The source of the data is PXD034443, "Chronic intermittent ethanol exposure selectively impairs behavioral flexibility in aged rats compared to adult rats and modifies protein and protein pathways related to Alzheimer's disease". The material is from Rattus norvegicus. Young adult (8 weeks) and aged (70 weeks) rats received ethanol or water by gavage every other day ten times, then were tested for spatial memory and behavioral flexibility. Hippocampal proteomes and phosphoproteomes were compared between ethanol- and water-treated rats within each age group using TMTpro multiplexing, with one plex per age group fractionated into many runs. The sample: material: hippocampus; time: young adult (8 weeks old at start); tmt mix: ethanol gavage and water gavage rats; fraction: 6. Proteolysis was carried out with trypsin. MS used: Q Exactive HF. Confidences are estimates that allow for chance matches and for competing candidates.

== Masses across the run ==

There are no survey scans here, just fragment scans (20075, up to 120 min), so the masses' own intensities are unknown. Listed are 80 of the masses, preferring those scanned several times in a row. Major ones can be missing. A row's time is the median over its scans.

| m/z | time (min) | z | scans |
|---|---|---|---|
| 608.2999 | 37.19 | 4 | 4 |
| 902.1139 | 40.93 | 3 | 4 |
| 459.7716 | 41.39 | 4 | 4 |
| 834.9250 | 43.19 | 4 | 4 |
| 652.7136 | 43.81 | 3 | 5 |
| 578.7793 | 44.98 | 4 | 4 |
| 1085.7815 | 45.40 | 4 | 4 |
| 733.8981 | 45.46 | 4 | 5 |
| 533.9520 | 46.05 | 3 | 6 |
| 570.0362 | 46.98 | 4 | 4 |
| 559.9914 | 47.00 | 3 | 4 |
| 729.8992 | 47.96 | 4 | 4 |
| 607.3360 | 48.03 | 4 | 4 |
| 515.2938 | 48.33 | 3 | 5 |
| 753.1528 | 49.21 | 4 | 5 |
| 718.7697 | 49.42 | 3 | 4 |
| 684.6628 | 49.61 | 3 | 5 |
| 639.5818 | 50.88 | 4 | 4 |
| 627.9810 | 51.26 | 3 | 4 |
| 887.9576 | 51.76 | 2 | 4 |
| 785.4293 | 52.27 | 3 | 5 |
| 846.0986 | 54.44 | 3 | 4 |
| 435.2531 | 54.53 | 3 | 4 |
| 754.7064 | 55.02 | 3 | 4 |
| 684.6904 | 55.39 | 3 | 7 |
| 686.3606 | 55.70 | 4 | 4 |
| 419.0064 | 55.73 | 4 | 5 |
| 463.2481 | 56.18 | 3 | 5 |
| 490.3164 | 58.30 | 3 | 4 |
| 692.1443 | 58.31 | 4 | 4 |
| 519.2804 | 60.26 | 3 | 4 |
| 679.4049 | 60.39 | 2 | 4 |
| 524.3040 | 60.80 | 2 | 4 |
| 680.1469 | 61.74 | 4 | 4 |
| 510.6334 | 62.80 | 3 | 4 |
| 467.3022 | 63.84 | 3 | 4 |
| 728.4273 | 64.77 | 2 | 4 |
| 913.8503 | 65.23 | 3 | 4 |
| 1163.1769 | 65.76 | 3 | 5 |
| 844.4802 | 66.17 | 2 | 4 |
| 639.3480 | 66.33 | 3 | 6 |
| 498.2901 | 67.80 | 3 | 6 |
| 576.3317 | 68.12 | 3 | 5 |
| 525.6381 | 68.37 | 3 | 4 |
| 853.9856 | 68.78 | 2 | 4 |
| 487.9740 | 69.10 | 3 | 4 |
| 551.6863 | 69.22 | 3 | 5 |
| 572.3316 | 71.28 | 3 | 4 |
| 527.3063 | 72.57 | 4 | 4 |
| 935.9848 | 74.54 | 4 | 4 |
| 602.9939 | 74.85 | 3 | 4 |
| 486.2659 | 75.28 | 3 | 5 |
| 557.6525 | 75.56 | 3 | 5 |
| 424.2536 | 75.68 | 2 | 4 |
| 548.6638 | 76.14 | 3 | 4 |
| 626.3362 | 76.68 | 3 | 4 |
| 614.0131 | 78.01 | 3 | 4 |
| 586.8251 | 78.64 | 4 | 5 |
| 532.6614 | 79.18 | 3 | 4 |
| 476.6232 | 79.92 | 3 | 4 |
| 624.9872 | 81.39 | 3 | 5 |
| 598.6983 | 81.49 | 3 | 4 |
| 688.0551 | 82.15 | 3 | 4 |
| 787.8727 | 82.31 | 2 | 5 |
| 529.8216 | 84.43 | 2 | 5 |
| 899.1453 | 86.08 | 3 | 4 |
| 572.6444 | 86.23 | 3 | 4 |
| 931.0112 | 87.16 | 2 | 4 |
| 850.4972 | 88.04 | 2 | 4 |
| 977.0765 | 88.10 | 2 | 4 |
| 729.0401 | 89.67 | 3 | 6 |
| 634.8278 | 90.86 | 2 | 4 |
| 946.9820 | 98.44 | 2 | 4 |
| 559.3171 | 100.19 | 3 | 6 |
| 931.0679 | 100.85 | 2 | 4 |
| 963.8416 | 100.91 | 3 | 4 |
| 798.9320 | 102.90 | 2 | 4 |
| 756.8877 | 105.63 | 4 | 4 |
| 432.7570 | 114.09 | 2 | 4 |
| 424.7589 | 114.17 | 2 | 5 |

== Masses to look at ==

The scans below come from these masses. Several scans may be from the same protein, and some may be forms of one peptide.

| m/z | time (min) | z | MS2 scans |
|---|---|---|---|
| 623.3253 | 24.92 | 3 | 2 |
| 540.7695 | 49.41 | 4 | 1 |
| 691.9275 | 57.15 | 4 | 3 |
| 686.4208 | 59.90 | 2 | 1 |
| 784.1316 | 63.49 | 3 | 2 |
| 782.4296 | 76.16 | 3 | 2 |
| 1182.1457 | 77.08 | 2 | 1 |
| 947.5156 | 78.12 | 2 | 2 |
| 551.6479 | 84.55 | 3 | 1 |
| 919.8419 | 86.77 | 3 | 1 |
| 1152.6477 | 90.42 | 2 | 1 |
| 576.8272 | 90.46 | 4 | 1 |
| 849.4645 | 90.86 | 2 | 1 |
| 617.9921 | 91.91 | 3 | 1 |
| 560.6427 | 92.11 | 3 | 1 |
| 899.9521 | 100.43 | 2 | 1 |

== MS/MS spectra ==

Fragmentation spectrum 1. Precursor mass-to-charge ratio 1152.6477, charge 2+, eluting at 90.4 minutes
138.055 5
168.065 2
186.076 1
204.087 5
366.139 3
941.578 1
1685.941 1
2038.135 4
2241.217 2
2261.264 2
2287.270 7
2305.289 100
Suggested sequence: [TMTpro]-SVEFEPVRDTLLSVPGVR [60%]; else none of these [40%]
Source protein: Probable proton-coupled zinc antiporter SLC30A3 (Slc30a3, Q6QIX3), if the peptide is right
Ions assigned: 941.58 -> y9

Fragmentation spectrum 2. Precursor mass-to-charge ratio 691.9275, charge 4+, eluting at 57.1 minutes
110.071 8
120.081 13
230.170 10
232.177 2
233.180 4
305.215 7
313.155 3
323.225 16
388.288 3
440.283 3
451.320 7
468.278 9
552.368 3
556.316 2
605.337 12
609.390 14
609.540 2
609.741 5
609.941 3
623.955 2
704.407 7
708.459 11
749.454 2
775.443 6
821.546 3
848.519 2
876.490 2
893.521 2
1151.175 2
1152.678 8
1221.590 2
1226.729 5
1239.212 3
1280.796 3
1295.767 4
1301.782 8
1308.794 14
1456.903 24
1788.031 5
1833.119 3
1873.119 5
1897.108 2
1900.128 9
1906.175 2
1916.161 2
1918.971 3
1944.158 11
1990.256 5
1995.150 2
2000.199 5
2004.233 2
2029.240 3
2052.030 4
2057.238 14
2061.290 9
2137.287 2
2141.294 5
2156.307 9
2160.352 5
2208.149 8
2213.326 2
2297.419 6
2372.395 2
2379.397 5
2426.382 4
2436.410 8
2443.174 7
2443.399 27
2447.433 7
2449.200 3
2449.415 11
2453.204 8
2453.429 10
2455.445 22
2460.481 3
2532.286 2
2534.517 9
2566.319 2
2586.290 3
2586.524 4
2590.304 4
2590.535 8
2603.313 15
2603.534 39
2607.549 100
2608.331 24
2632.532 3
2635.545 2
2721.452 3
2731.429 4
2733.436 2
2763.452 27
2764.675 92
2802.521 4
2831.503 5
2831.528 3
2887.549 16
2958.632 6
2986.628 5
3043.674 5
Suggested sequence: not identified

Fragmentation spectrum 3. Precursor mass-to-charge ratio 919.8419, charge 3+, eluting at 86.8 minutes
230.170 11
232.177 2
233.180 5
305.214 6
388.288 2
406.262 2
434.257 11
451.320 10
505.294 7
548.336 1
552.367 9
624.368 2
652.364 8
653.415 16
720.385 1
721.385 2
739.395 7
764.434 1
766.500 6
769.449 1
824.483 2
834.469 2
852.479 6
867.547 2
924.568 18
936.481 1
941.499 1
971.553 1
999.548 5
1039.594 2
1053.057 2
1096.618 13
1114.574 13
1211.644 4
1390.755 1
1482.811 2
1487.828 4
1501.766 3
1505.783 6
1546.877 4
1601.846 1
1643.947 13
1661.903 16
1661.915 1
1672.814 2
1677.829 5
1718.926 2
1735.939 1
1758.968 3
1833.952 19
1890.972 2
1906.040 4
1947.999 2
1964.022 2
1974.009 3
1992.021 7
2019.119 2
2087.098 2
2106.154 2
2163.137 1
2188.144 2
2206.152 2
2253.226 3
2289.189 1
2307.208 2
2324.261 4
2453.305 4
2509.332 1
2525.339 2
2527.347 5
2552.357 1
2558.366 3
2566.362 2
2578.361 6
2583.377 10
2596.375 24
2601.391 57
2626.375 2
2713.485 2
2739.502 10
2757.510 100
Suggested sequence: [TMTpro]-EAFSLFDK[TMTpro]DGDGTITTK[TMTpro] [99%]
Source protein: Calmodulin-1 (Calm1, P0DP29)
Ions assigned: 305.21 -> intact tag, 406.26 -> a1, 434.26 -> b1, 451.32 -> y1, 505.29 -> b2, 548.34 -> internal-DK[TMTpro], 552.37 -> y2, 624.37 -> a3, 652.36 -> b3, 653.42 -> y3, 720.39 -> internal-DK[TMTpro]DG, 721.39 -> b4-H2O, 739.40 -> b4, 766.50 -> y4, 824.48 -> a5, 834.47 -> b5-H2O, 852.48 -> b5, 867.55 -> y5, 924.57 -> y6, 971.55 -> a6, 999.55 -> b6, 1039.59 -> y7, 1053.06 -> b14++, 1096.62 -> y8, 1114.57 -> b7, 1211.64 -> y9, 1546.88 -> b8, 1643.95 -> y10, 1661.90 -> b9, 1718.93 -> b10, 1758.97 -> y11, 1833.95 -> b11, 1890.97 -> b12, 1906.04 -> y12, 1964.02 -> a13, 1974.01 -> b13-H2O, 1992.02 -> b13, 2019.12 -> y13, 2087.10 -> b14-H2O, 2106.15 -> y14, 2188.14 -> b15-H2O, 2206.15 -> b15, 2253.23 -> y15, 2289.19 -> b16-H2O, 2307.21 -> b16, 2324.26 -> y16, 2757.51 -> prec

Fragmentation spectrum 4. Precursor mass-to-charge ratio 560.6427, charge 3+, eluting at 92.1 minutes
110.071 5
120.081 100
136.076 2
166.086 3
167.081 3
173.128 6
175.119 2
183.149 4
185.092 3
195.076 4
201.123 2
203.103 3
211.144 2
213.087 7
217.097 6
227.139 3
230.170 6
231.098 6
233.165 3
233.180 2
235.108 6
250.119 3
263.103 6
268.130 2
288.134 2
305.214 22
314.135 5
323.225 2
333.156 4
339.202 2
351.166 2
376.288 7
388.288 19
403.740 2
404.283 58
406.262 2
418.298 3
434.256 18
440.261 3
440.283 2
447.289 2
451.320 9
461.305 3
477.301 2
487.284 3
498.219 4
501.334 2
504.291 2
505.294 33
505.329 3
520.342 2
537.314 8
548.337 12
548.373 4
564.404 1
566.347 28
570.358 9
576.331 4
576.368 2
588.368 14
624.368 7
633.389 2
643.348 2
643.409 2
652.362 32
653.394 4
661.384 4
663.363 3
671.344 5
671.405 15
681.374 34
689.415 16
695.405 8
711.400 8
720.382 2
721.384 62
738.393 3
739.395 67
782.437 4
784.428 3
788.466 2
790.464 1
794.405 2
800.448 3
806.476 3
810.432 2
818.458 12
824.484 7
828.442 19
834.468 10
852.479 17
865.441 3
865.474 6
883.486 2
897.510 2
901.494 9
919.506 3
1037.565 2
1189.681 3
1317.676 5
Compared with scan 3, this peptide measures about 1077.60 Da lighter. The peaks in common include scan 3's b1, b2, b3, b4 and b5. Shifted by that mass: that scan's y10 to 566.35 (y2 here), y11 to 681.37 (y3 here), y12 to 828.44 (y4 here).
Suggested sequence: [TMTpro]-EAFSLFDK[TMTpro]D [99%]
Source protein: Calmodulin-1 (Calm1, P0DP29) (or a close relative)
Ions assigned: 120.08 -> imm F, 173.13 -> internal-SL-CO, 201.12 -> internal-SL, 217.10 -> internal-FS-H2O, 235.11 -> internal-FS, 263.10 -> internal-FD, 305.21 -> intact tag, 406.26 -> a1, 434.26 -> b1, 477.30 -> a2, 487.28 -> b2-H2O, 505.29 -> b2, 548.34 -> y2-H2O, 566.35 -> y2, 624.37 -> a3, 652.36 -> b3, 663.36 -> y3-H2O, 681.37 -> y3, 695.41 -> internal-FDK[TMTpro], 711.40 -> a4, 721.38 -> b4-H2O, 739.40 -> b4, 810.43 -> y4-H2O, 824.48 -> a5, 828.44 -> y4, 834.47 -> b5-H2O, 852.48 -> b5

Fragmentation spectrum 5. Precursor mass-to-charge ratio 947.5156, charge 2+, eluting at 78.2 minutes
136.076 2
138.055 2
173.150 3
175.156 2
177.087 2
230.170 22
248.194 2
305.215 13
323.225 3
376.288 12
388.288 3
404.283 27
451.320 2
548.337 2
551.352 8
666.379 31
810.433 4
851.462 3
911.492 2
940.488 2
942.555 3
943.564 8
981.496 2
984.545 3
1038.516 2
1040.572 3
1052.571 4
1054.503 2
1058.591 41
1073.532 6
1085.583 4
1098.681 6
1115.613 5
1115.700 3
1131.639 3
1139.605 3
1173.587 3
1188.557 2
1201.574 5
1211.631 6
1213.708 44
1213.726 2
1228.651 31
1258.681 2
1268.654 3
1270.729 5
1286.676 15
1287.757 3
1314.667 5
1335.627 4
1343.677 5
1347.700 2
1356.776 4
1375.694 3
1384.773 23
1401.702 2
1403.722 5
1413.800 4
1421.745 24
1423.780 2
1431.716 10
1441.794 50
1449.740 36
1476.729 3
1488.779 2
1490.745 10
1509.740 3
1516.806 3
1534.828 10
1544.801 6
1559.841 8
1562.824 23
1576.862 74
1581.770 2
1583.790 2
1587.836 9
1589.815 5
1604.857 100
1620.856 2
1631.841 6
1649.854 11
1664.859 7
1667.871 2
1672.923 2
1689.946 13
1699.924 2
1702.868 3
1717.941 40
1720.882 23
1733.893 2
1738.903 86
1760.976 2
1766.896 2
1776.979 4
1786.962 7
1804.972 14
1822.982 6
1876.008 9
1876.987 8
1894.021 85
Suggested sequence: [TMTpro]-VFDK[TMTpro]DGNGYISA [99%]
Source protein: Calmodulin-1 (Calm1, P0DP29)
Ions assigned: 136.08 -> imm Y, 177.09 -> y2, 305.22 -> intact tag, 376.29 -> a1, 404.28 -> b1, 551.35 -> b2, 666.38 -> b3, 810.43 -> internal-FDK[TMTpro]D, 1098.68 -> b4, 1211.63 -> y9-NH3, 1213.71 -> b5, 1228.65 -> y9, 1270.73 -> b6, 1343.68 -> y10, 1356.78 -> a7, 1384.77 -> b7, 1413.80 -> a8, 1423.78 -> b8-H2O, 1441.79 -> b8, 1490.75 -> y11, 1576.86 -> a9, 1587.84 -> b9-NH3, 1604.86 -> b9, 1689.95 -> a10, 1699.92 -> b10-H2O, 1717.94 -> b10, 1776.98 -> a11, 1786.96 -> b11-H2O, 1804.97 -> b11, 1894.02 -> prec

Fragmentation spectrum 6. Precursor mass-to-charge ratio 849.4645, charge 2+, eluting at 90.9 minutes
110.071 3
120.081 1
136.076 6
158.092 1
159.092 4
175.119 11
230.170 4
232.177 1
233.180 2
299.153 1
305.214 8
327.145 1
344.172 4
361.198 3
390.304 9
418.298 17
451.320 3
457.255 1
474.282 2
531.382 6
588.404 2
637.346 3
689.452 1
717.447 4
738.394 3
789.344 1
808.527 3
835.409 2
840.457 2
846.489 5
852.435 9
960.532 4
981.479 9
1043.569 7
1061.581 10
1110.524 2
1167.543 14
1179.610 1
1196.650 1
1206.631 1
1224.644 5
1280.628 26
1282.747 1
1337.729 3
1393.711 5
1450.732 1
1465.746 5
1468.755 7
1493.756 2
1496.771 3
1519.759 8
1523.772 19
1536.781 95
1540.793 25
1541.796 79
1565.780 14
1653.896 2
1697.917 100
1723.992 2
Suggested sequence: no reliable match

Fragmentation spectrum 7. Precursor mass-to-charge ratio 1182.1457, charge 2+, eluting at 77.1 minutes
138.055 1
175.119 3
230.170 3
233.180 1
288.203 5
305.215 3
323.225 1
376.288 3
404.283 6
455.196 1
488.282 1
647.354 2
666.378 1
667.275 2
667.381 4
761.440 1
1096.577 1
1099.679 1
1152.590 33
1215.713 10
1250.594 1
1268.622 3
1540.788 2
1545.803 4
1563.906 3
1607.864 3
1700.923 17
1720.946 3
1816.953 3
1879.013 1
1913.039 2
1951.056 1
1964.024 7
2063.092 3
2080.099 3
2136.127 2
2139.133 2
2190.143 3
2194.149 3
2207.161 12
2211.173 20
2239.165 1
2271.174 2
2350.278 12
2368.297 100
Suggested sequence: [TMTpro]-VFDK[TMTpro]DGNGYISAAELR [90%]
Source protein: Calmodulin-1 (Calm1, P0DP29)
Ions assigned: 175.12 -> y1, 288.20 -> y2, 305.22 -> intact tag, 376.29 -> a1, 404.28 -> b1, 488.28 -> y4, 666.38 -> b3, 1700.92 -> b10-NH3

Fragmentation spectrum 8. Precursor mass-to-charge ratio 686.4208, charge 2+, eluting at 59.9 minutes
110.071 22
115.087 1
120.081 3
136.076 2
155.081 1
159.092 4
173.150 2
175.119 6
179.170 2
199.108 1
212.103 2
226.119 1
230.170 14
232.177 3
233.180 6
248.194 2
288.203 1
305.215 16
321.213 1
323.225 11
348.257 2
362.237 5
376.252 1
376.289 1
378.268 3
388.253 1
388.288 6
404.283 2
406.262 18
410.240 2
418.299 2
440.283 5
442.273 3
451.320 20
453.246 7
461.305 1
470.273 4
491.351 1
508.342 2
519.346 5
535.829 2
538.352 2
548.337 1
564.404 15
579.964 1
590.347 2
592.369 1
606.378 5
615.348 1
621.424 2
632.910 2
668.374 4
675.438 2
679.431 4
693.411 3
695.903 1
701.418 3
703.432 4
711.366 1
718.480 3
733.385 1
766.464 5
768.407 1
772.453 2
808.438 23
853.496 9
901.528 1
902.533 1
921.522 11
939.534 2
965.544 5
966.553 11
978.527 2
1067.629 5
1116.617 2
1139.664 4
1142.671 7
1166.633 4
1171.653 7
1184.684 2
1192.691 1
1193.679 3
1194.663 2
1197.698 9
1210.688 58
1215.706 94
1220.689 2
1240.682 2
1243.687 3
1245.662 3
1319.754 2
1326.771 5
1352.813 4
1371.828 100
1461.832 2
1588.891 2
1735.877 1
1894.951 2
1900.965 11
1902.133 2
Suggested sequence: [TMTpro]-TLSSDLK[TMTpro] [99%]
Source protein: Arginyl-tRNA--protein transferase 1 (Ate1, A0A8I6AL43)
Ions assigned: 305.22 -> intact tag, 378.27 -> a1, 406.26 -> b1, 451.32 -> y1, 491.35 -> a2, 519.35 -> b2, 564.40 -> y2, 606.38 -> b3, 679.43 -> y3, 693.41 -> b4, 766.46 -> y4, 808.44 -> b5, 853.50 -> y5, 921.52 -> b6, 1371.83 -> prec

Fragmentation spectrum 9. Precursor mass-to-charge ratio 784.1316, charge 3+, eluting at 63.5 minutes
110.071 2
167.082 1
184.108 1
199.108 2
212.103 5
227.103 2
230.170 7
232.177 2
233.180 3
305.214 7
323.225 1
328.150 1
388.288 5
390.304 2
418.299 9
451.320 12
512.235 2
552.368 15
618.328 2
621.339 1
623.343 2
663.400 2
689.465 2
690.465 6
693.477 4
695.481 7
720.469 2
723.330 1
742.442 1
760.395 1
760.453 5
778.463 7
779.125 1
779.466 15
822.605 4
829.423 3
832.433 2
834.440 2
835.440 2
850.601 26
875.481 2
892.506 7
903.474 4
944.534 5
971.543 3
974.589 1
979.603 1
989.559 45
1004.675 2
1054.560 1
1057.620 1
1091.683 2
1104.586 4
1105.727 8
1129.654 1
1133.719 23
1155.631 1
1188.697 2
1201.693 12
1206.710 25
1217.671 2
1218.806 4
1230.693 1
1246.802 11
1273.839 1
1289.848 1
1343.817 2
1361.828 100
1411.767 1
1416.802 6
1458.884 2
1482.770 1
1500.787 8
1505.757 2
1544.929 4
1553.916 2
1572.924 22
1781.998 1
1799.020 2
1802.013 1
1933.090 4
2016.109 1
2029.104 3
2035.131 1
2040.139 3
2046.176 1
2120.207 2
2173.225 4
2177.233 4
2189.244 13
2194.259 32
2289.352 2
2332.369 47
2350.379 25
Suggested sequence: [TMTpro]-LK[TMTpro]PGEIDPNPETK[TMTpro] [99%]
Source protein: Cell division cycle 5-like protein (Cdc5l, O08837)
Ions assigned: 184.11 -> internal-PN-CO, 199.11 -> internal-PE-CO, 212.10 -> internal-PN, 227.10 -> internal-PE, 305.21 -> intact tag, 328.15 -> internal-PET, 390.30 -> a1, 418.30 -> b1, 451.32 -> y1, 512.24 -> internal-PGEID, 552.37 -> y2, 663.40 -> y3-H2O, 760.45 -> y4-H2O, 778.46 -> y4, 822.61 -> a2, 850.60 -> b2, 875.48 -> y5-NH3, 892.51 -> y5, 971.54 -> y6-H2O, 989.56 -> y6, 1004.68 -> b4, 1104.59 -> y7, 1105.73 -> a5, 1133.72 -> b5, 1217.67 -> y8, 1218.81 -> a6, 1246.80 -> b6, 1343.82 -> b7-H2O, 1361.83 -> b7, 1458.88 -> b8, 1482.77 -> y11-H2O, 1500.79 -> y11, 1544.93 -> a9, 1572.92 -> b9, 1782.00 -> b11-NH3, 1799.02 -> b11, 1933.09 -> y12, 2350.38 -> prec

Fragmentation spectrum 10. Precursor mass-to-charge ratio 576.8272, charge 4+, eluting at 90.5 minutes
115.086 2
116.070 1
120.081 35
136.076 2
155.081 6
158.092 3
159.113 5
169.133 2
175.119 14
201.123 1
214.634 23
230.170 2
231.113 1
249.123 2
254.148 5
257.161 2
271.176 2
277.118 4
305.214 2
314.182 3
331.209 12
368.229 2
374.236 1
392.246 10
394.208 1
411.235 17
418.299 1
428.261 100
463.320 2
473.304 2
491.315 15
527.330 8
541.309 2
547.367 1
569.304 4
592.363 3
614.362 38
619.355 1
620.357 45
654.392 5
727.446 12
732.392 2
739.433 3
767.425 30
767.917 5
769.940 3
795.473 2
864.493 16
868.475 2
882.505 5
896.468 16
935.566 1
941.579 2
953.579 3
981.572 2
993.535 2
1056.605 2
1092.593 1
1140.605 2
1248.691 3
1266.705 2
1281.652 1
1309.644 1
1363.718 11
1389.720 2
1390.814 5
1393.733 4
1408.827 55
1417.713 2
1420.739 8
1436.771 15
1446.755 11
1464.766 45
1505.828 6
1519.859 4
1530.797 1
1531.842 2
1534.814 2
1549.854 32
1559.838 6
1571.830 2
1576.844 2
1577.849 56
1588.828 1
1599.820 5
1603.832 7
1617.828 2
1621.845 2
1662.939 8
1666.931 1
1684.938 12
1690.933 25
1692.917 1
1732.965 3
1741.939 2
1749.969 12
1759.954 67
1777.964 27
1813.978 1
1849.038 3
Suggested sequence: [TMTpro]-SVEFEPVRDTLLSVPGVR [99%]
Source protein: Probable proton-coupled zinc antiporter SLC30A3 (Slc30a3, Q6QIX3)
Ions assigned: 120.08 -> imm F, 155.08 -> internal-PG, 158.09 -> y1-NH3, 175.12 -> y1, 201.12 -> internal-LS, 214.63 -> y4++, 249.12 -> internal-EF-CO, 254.15 -> internal-VPG, 257.16 -> y2-NH3, 277.12 -> internal-EF, 305.21 -> intact tag, 314.18 -> y3-NH3, 331.21 -> y3, 392.25 -> b1, 411.24 -> y4-NH3, 428.26 -> y4, 463.32 -> a2, 473.30 -> b2-H2O, 491.32 -> b2, 527.33 -> y5, 569.30 -> internal-PVRDT, 592.36 -> a3, 614.36 -> y6, 620.36 -> b3, 727.45 -> y7, 739.43 -> a4, 767.43 -> b4, 868.48 -> a5, 896.47 -> b5, 941.58 -> y9, 1056.61 -> y10, 1092.59 -> b7, 1248.69 -> b8, 1363.72 -> b9, 1390.81 -> y13-H2O, 1408.83 -> y13, 1436.77 -> a10, 1446.76 -> b10-H2O, 1464.77 -> b10, 1519.86 -> y14-H2O, 1549.85 -> a11, 1559.84 -> b11-H2O, 1577.85 -> b11, 1662.94 -> a12, 1666.93 -> y15-H2O, 1684.94 -> y15, 1690.93 -> b12, 1749.97 -> a13, 1759.95 -> b13-H2O, 1777.96 -> b13, 1813.98 -> y16

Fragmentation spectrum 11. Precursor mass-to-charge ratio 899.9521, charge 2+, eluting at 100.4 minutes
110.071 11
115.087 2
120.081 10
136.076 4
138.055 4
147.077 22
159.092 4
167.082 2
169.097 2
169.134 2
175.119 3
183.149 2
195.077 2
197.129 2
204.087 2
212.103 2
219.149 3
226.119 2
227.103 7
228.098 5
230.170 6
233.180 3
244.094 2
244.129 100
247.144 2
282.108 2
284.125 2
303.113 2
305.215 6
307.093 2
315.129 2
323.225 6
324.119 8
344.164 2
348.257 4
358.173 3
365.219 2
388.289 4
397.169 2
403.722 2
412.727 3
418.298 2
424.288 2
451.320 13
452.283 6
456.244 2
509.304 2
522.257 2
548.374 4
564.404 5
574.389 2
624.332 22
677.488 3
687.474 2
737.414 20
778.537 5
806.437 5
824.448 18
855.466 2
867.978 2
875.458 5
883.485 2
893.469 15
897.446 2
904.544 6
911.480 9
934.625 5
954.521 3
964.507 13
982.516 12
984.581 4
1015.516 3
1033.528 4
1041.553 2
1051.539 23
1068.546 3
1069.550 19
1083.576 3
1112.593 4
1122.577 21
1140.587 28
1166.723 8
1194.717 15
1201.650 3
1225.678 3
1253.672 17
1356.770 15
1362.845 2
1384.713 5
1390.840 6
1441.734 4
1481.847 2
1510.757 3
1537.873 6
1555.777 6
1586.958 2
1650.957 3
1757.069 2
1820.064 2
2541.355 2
Suggested sequence: [TMTpro]-FGDLSSASAIMGNPQ [99%]
Source protein: Hemoglobin subunit beta-2 (P11517) (or a close relative)
Ions assigned: 120.08 -> imm F, 147.08 -> y1, 212.10 -> internal-NP, 226.12 -> y2-H2O, 227.10 -> y2-NH3, 244.13 -> y2, 303.11 -> internal-MGN, 305.22 -> intact tag, 358.17 -> y3, 424.29 -> a1, 452.28 -> b1, 509.30 -> b2, 624.33 -> b3, 737.41 -> b4, 806.44 -> b5-H2O, 824.45 -> b5, 883.49 -> a6, 893.47 -> b6-H2O, 911.48 -> b6, 954.52 -> a7, 964.51 -> b7-H2O, 982.52 -> b7, 1041.55 -> a8, 1051.54 -> b8-H2O, 1069.55 -> b8, 1112.59 -> a9, 1122.58 -> b9-H2O, 1140.59 -> b9, 1225.68 -> a10, 1253.67 -> b10, 1384.71 -> b11, 1441.73 -> b12, 1555.78 -> b13

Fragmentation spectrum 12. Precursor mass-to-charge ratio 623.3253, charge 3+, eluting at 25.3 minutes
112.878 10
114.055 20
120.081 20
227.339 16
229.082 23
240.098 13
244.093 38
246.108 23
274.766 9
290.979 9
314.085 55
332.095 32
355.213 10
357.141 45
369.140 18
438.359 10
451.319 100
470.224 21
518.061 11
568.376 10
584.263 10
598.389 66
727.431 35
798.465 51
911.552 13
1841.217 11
Suggested sequence: [Acetyl]-ADQLTEEQIAEFK[TMTpro] [99%]
Source protein: Calmodulin-1 (Calm1, P0DP29)
Ions assigned: 114.06 -> b1, 120.08 -> imm F, 229.08 -> b2, 244.09 -> internal-DQ, 355.21 -> y3-H2O++, 357.14 -> b3, 451.32 -> y1, 470.22 -> b4, 598.39 -> y2, 727.43 -> y3, 798.47 -> y4, 911.55 -> y5

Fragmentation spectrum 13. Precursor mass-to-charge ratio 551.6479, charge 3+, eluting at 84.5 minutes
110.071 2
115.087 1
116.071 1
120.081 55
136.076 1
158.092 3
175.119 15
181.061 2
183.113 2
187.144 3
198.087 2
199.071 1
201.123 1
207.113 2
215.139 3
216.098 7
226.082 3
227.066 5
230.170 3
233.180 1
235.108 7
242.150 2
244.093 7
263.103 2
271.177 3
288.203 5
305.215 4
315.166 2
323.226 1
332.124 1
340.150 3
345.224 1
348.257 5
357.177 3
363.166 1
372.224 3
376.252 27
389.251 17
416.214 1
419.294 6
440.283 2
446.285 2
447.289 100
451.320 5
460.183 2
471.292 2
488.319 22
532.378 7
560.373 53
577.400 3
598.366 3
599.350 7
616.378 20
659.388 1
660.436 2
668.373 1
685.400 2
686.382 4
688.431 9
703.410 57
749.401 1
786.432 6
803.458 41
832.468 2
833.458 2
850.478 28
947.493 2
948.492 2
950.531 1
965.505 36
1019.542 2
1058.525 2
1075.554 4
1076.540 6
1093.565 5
Suggested sequence: [TMTpro]-AALQTAYVEVQR [60%]; else none of these [40%]
Source protein: Zinc finger protein 106 (Zfp106, A0A0G2K2F8), if the peptide is right
Ions assigned: 136.08 -> imm Y, 158.09 -> y1-NH3, 175.12 -> y1, 207.11 -> internal-AY-CO, 235.11 -> internal-AY, 242.15 -> internal-LQ, 305.22 -> intact tag, 348.26 -> a1, 357.18 -> internal-EVQ, 376.25 -> b1, 419.29 -> a2, 447.29 -> b2, 532.38 -> a3, 560.37 -> b3, 660.44 -> a4, 688.43 -> b4, 947.49 -> y8-H2O, 965.51 -> y8, 1075.55 -> y9-H2O, 1076.54 -> y9-NH3, 1093.57 -> y9

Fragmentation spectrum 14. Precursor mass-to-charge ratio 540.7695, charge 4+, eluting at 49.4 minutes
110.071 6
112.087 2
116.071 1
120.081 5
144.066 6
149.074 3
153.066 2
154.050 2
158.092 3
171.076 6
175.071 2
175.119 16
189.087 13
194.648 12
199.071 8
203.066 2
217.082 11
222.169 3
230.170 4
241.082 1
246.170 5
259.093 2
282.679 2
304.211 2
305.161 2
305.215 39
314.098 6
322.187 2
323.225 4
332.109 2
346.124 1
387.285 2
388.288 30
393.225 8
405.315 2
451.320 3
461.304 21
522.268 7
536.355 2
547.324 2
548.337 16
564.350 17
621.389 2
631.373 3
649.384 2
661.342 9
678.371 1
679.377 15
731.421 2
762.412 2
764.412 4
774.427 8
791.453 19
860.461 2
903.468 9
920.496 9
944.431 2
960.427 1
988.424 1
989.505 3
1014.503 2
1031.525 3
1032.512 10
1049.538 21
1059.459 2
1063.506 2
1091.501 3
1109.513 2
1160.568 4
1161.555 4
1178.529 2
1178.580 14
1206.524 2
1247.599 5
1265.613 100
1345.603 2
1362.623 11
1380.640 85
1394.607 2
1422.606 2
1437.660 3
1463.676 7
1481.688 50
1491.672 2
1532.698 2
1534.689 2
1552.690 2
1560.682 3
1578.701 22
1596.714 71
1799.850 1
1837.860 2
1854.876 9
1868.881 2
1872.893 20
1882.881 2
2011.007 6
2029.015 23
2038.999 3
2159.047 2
Suggested sequence: MK[TMTpro]DTDSEEEIREAFR [99%]
Source protein: Calmodulin-1 (Calm1, P0DP29) (or a close relative)
Ions assigned: 112.09 -> imm R-NH3, 120.08 -> imm F, 158.09 -> y1-NH3, 175.07 -> internal-DS-CO, 175.12 -> y1, 189.09 -> internal-DT-CO, 199.07 -> internal-DT-H2O, 203.07 -> internal-DS, 217.08 -> internal-DT, 241.08 -> internal-EE-H2O, 259.09 -> internal-EE, 282.68 -> b2++, 305.16 -> y2-NH3, 305.22 -> intact tag, 314.10 -> internal-DTD-H2O, 322.19 -> y2, 332.11 -> internal-DTD, 346.12 -> internal-SEE, 393.23 -> y3, 522.27 -> y4, 536.36 -> a2, 547.32 -> b2-NH3, 548.34 -> internal-K[TMTpro]D, 564.35 -> b2, 631.37 -> internal-K[TMTpro]DT-H2O, 649.38 -> internal-K[TMTpro]DT, 661.34 -> y5-NH3, 678.37 -> y5, 679.38 -> b3, 762.41 -> b4-H2O, 764.41 -> internal-K[TMTpro]DTD, 774.43 -> y6-NH3, 791.45 -> y6, 903.47 -> y7-NH3, 920.50 -> y7, 1031.53 -> y8-H2O, 1032.51 -> y8-NH3, 1049.54 -> y8, 1160.57 -> y9-H2O, 1161.56 -> y9-NH3, 1178.58 -> y9, 1247.60 -> y10-H2O, 1265.61 -> y10, 1362.62 -> y11-H2O, 1380.64 -> y11, 1463.68 -> y12-H2O, 1481.69 -> y12, 1578.70 -> y13-H2O, 1596.71 -> y13, 2011.01 -> y14-H2O, 2029.02 -> y14

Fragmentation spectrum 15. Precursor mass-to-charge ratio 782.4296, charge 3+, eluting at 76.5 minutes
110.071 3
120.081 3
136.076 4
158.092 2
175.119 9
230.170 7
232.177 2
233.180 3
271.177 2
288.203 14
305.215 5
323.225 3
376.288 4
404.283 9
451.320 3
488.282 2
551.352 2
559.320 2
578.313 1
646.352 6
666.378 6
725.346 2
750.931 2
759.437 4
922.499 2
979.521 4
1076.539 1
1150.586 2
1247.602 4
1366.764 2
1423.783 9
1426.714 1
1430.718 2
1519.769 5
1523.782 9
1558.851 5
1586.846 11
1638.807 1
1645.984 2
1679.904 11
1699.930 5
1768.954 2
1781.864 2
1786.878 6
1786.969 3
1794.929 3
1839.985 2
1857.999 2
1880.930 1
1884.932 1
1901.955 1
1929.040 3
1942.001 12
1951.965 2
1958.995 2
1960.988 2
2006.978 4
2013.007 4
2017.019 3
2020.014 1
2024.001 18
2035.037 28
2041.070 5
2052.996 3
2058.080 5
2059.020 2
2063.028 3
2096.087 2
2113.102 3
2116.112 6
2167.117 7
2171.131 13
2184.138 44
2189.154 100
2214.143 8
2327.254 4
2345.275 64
Against scan 7, the neutral mass is about 18.01 Da lighter. The peaks in common include that scan's b1, b3, y1, y2 and y4.
Suggested sequence: [TMTpro]-VFDK[TMTpro]D[Dehydrated]GNGYISAAELR [90%]
Source protein: Calmodulin-1 (Calm1, P0DP29)
Ions assigned: 120.08 -> imm F, 136.08 -> imm Y, 158.09 -> y1-NH3, 175.12 -> y1, 271.18 -> y2-NH3, 288.20 -> y2, 305.22 -> intact tag, 376.29 -> a1, 404.28 -> b1, 488.28 -> y4, 551.35 -> b2, 559.32 -> y5, 646.35 -> y6, 666.38 -> b3, 759.44 -> y7, 922.50 -> y8, 979.52 -> y9, 1076.54 -> y10-NH3, 1150.59 -> y11, 1247.60 -> y12, 1366.76 -> b7, 1423.78 -> b8, 1558.85 -> a9, 1586.85 -> b9, 1679.90 -> y13, 1699.93 -> b10, 1768.95 -> b11-H2O, 1786.97 -> b11, 1794.93 -> y14, 1839.99 -> b12-H2O, 1858.00 -> b12, 1929.04 -> b13, 1942.00 -> y15, 2041.07 -> b14-NH3, 2058.08 -> b14, 2345.28 -> prec

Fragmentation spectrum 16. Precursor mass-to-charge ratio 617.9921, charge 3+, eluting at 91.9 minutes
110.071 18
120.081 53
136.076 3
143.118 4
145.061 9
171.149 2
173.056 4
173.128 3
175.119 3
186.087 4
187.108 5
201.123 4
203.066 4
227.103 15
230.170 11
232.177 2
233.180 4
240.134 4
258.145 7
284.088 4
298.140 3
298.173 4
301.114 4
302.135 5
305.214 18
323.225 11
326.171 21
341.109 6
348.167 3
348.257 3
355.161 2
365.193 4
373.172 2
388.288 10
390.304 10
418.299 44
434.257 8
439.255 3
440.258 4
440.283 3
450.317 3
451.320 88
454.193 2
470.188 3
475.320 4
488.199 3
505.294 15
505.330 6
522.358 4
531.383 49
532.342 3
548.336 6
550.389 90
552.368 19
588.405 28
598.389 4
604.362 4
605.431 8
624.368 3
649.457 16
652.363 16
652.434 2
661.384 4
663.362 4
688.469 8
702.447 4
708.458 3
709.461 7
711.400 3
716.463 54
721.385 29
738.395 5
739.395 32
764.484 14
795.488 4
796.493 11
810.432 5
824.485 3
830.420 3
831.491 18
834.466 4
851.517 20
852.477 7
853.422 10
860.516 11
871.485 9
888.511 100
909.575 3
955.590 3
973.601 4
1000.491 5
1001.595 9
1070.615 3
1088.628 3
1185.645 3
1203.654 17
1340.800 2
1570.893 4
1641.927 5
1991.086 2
Relative to scan 4, this peptide measures about 172.05 Da heavier. Recurring here: that scan's b1, b2, b3, b4 and b5. Shifted by that mass: that scan's y2 to 738.40 (y4 here), y3 to 853.42 (y5 here), y4 to 1000.49 (y6 here).
Suggested sequence: [TMTpro]-EAFSLFDK[TMTpro]DGD [95%]
Source protein: Calmodulin-1 (Calm1, P0DP29) (or a close relative)
Ions assigned: 120.08 -> imm F, 173.06 -> y2-H2O, 305.21 -> intact tag, 434.26 -> b1, 505.29 -> b2, 624.37 -> a3, 652.36 -> b3, 711.40 -> a4, 721.39 -> b4-H2O, 738.40 -> y4, 739.40 -> b4, 824.49 -> a5, 834.47 -> b5-H2O, 852.48 -> b5, 853.42 -> y5, 1000.49 -> y6

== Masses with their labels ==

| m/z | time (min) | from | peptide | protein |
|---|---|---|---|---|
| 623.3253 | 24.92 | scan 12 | [Acetyl]-ADQLTEEQIAEFK[TMTpro] | Calm1 |
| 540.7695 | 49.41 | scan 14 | MK[TMTpro]DTDSEEEIREAFR | Calm1 (or a close relative) |
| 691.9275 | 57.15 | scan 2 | no label | - |
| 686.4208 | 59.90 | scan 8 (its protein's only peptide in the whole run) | [TMTpro]-TLSSDLK[TMTpro] | Ate1 (rests on one peptide) |
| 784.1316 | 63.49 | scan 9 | [TMTpro]-LK[TMTpro]PGEIDPNPETK[TMTpro] | Cdc5l |
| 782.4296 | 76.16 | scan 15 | [TMTpro]-VFDK[TMTpro]D[Dehydrated]GNGYISAAELR | Calm1 |
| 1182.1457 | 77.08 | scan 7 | [TMTpro]-VFDK[TMTpro]DGNGYISAAELR | Calm1 |
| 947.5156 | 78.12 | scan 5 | [TMTpro]-VFDK[TMTpro]DGNGYISA | Calm1 |
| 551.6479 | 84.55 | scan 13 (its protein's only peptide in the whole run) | [TMTpro]-AALQTAYVEVQR (uncertain) | Zfp106, if the peptide is right (rests on one peptide) |
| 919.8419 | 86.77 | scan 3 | [TMTpro]-EAFSLFDK[TMTpro]DGDGTITTK[TMTpro] | Calm1 |
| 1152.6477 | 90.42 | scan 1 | [TMTpro]-SVEFEPVRDTLLSVPGVR (uncertain) | Slc30a3, if the peptide is right |
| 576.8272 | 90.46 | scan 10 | [TMTpro]-SVEFEPVRDTLLSVPGVR | Slc30a3 |
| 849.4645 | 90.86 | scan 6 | no label | - |
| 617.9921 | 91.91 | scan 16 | [TMTpro]-EAFSLFDK[TMTpro]DGD | Calm1 (or a close relative) |
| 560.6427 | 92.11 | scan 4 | [TMTpro]-EAFSLFDK[TMTpro]D | Calm1 (or a close relative) |
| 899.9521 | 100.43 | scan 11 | [TMTpro]-FGDLSSASAIMGNPQ | Hemoglobin subunit beta-2 (P11517) (or a close relative) |

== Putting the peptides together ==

- Scans 3, 4, 5, 7, 12, 14, 15 and 16: 7 peptides of Calmodulin-1 (Calm1, P0DP29). These scans cover residues 2-31 and 77-107 of its 149 residues. 3 of the peptides could also come from a close relative.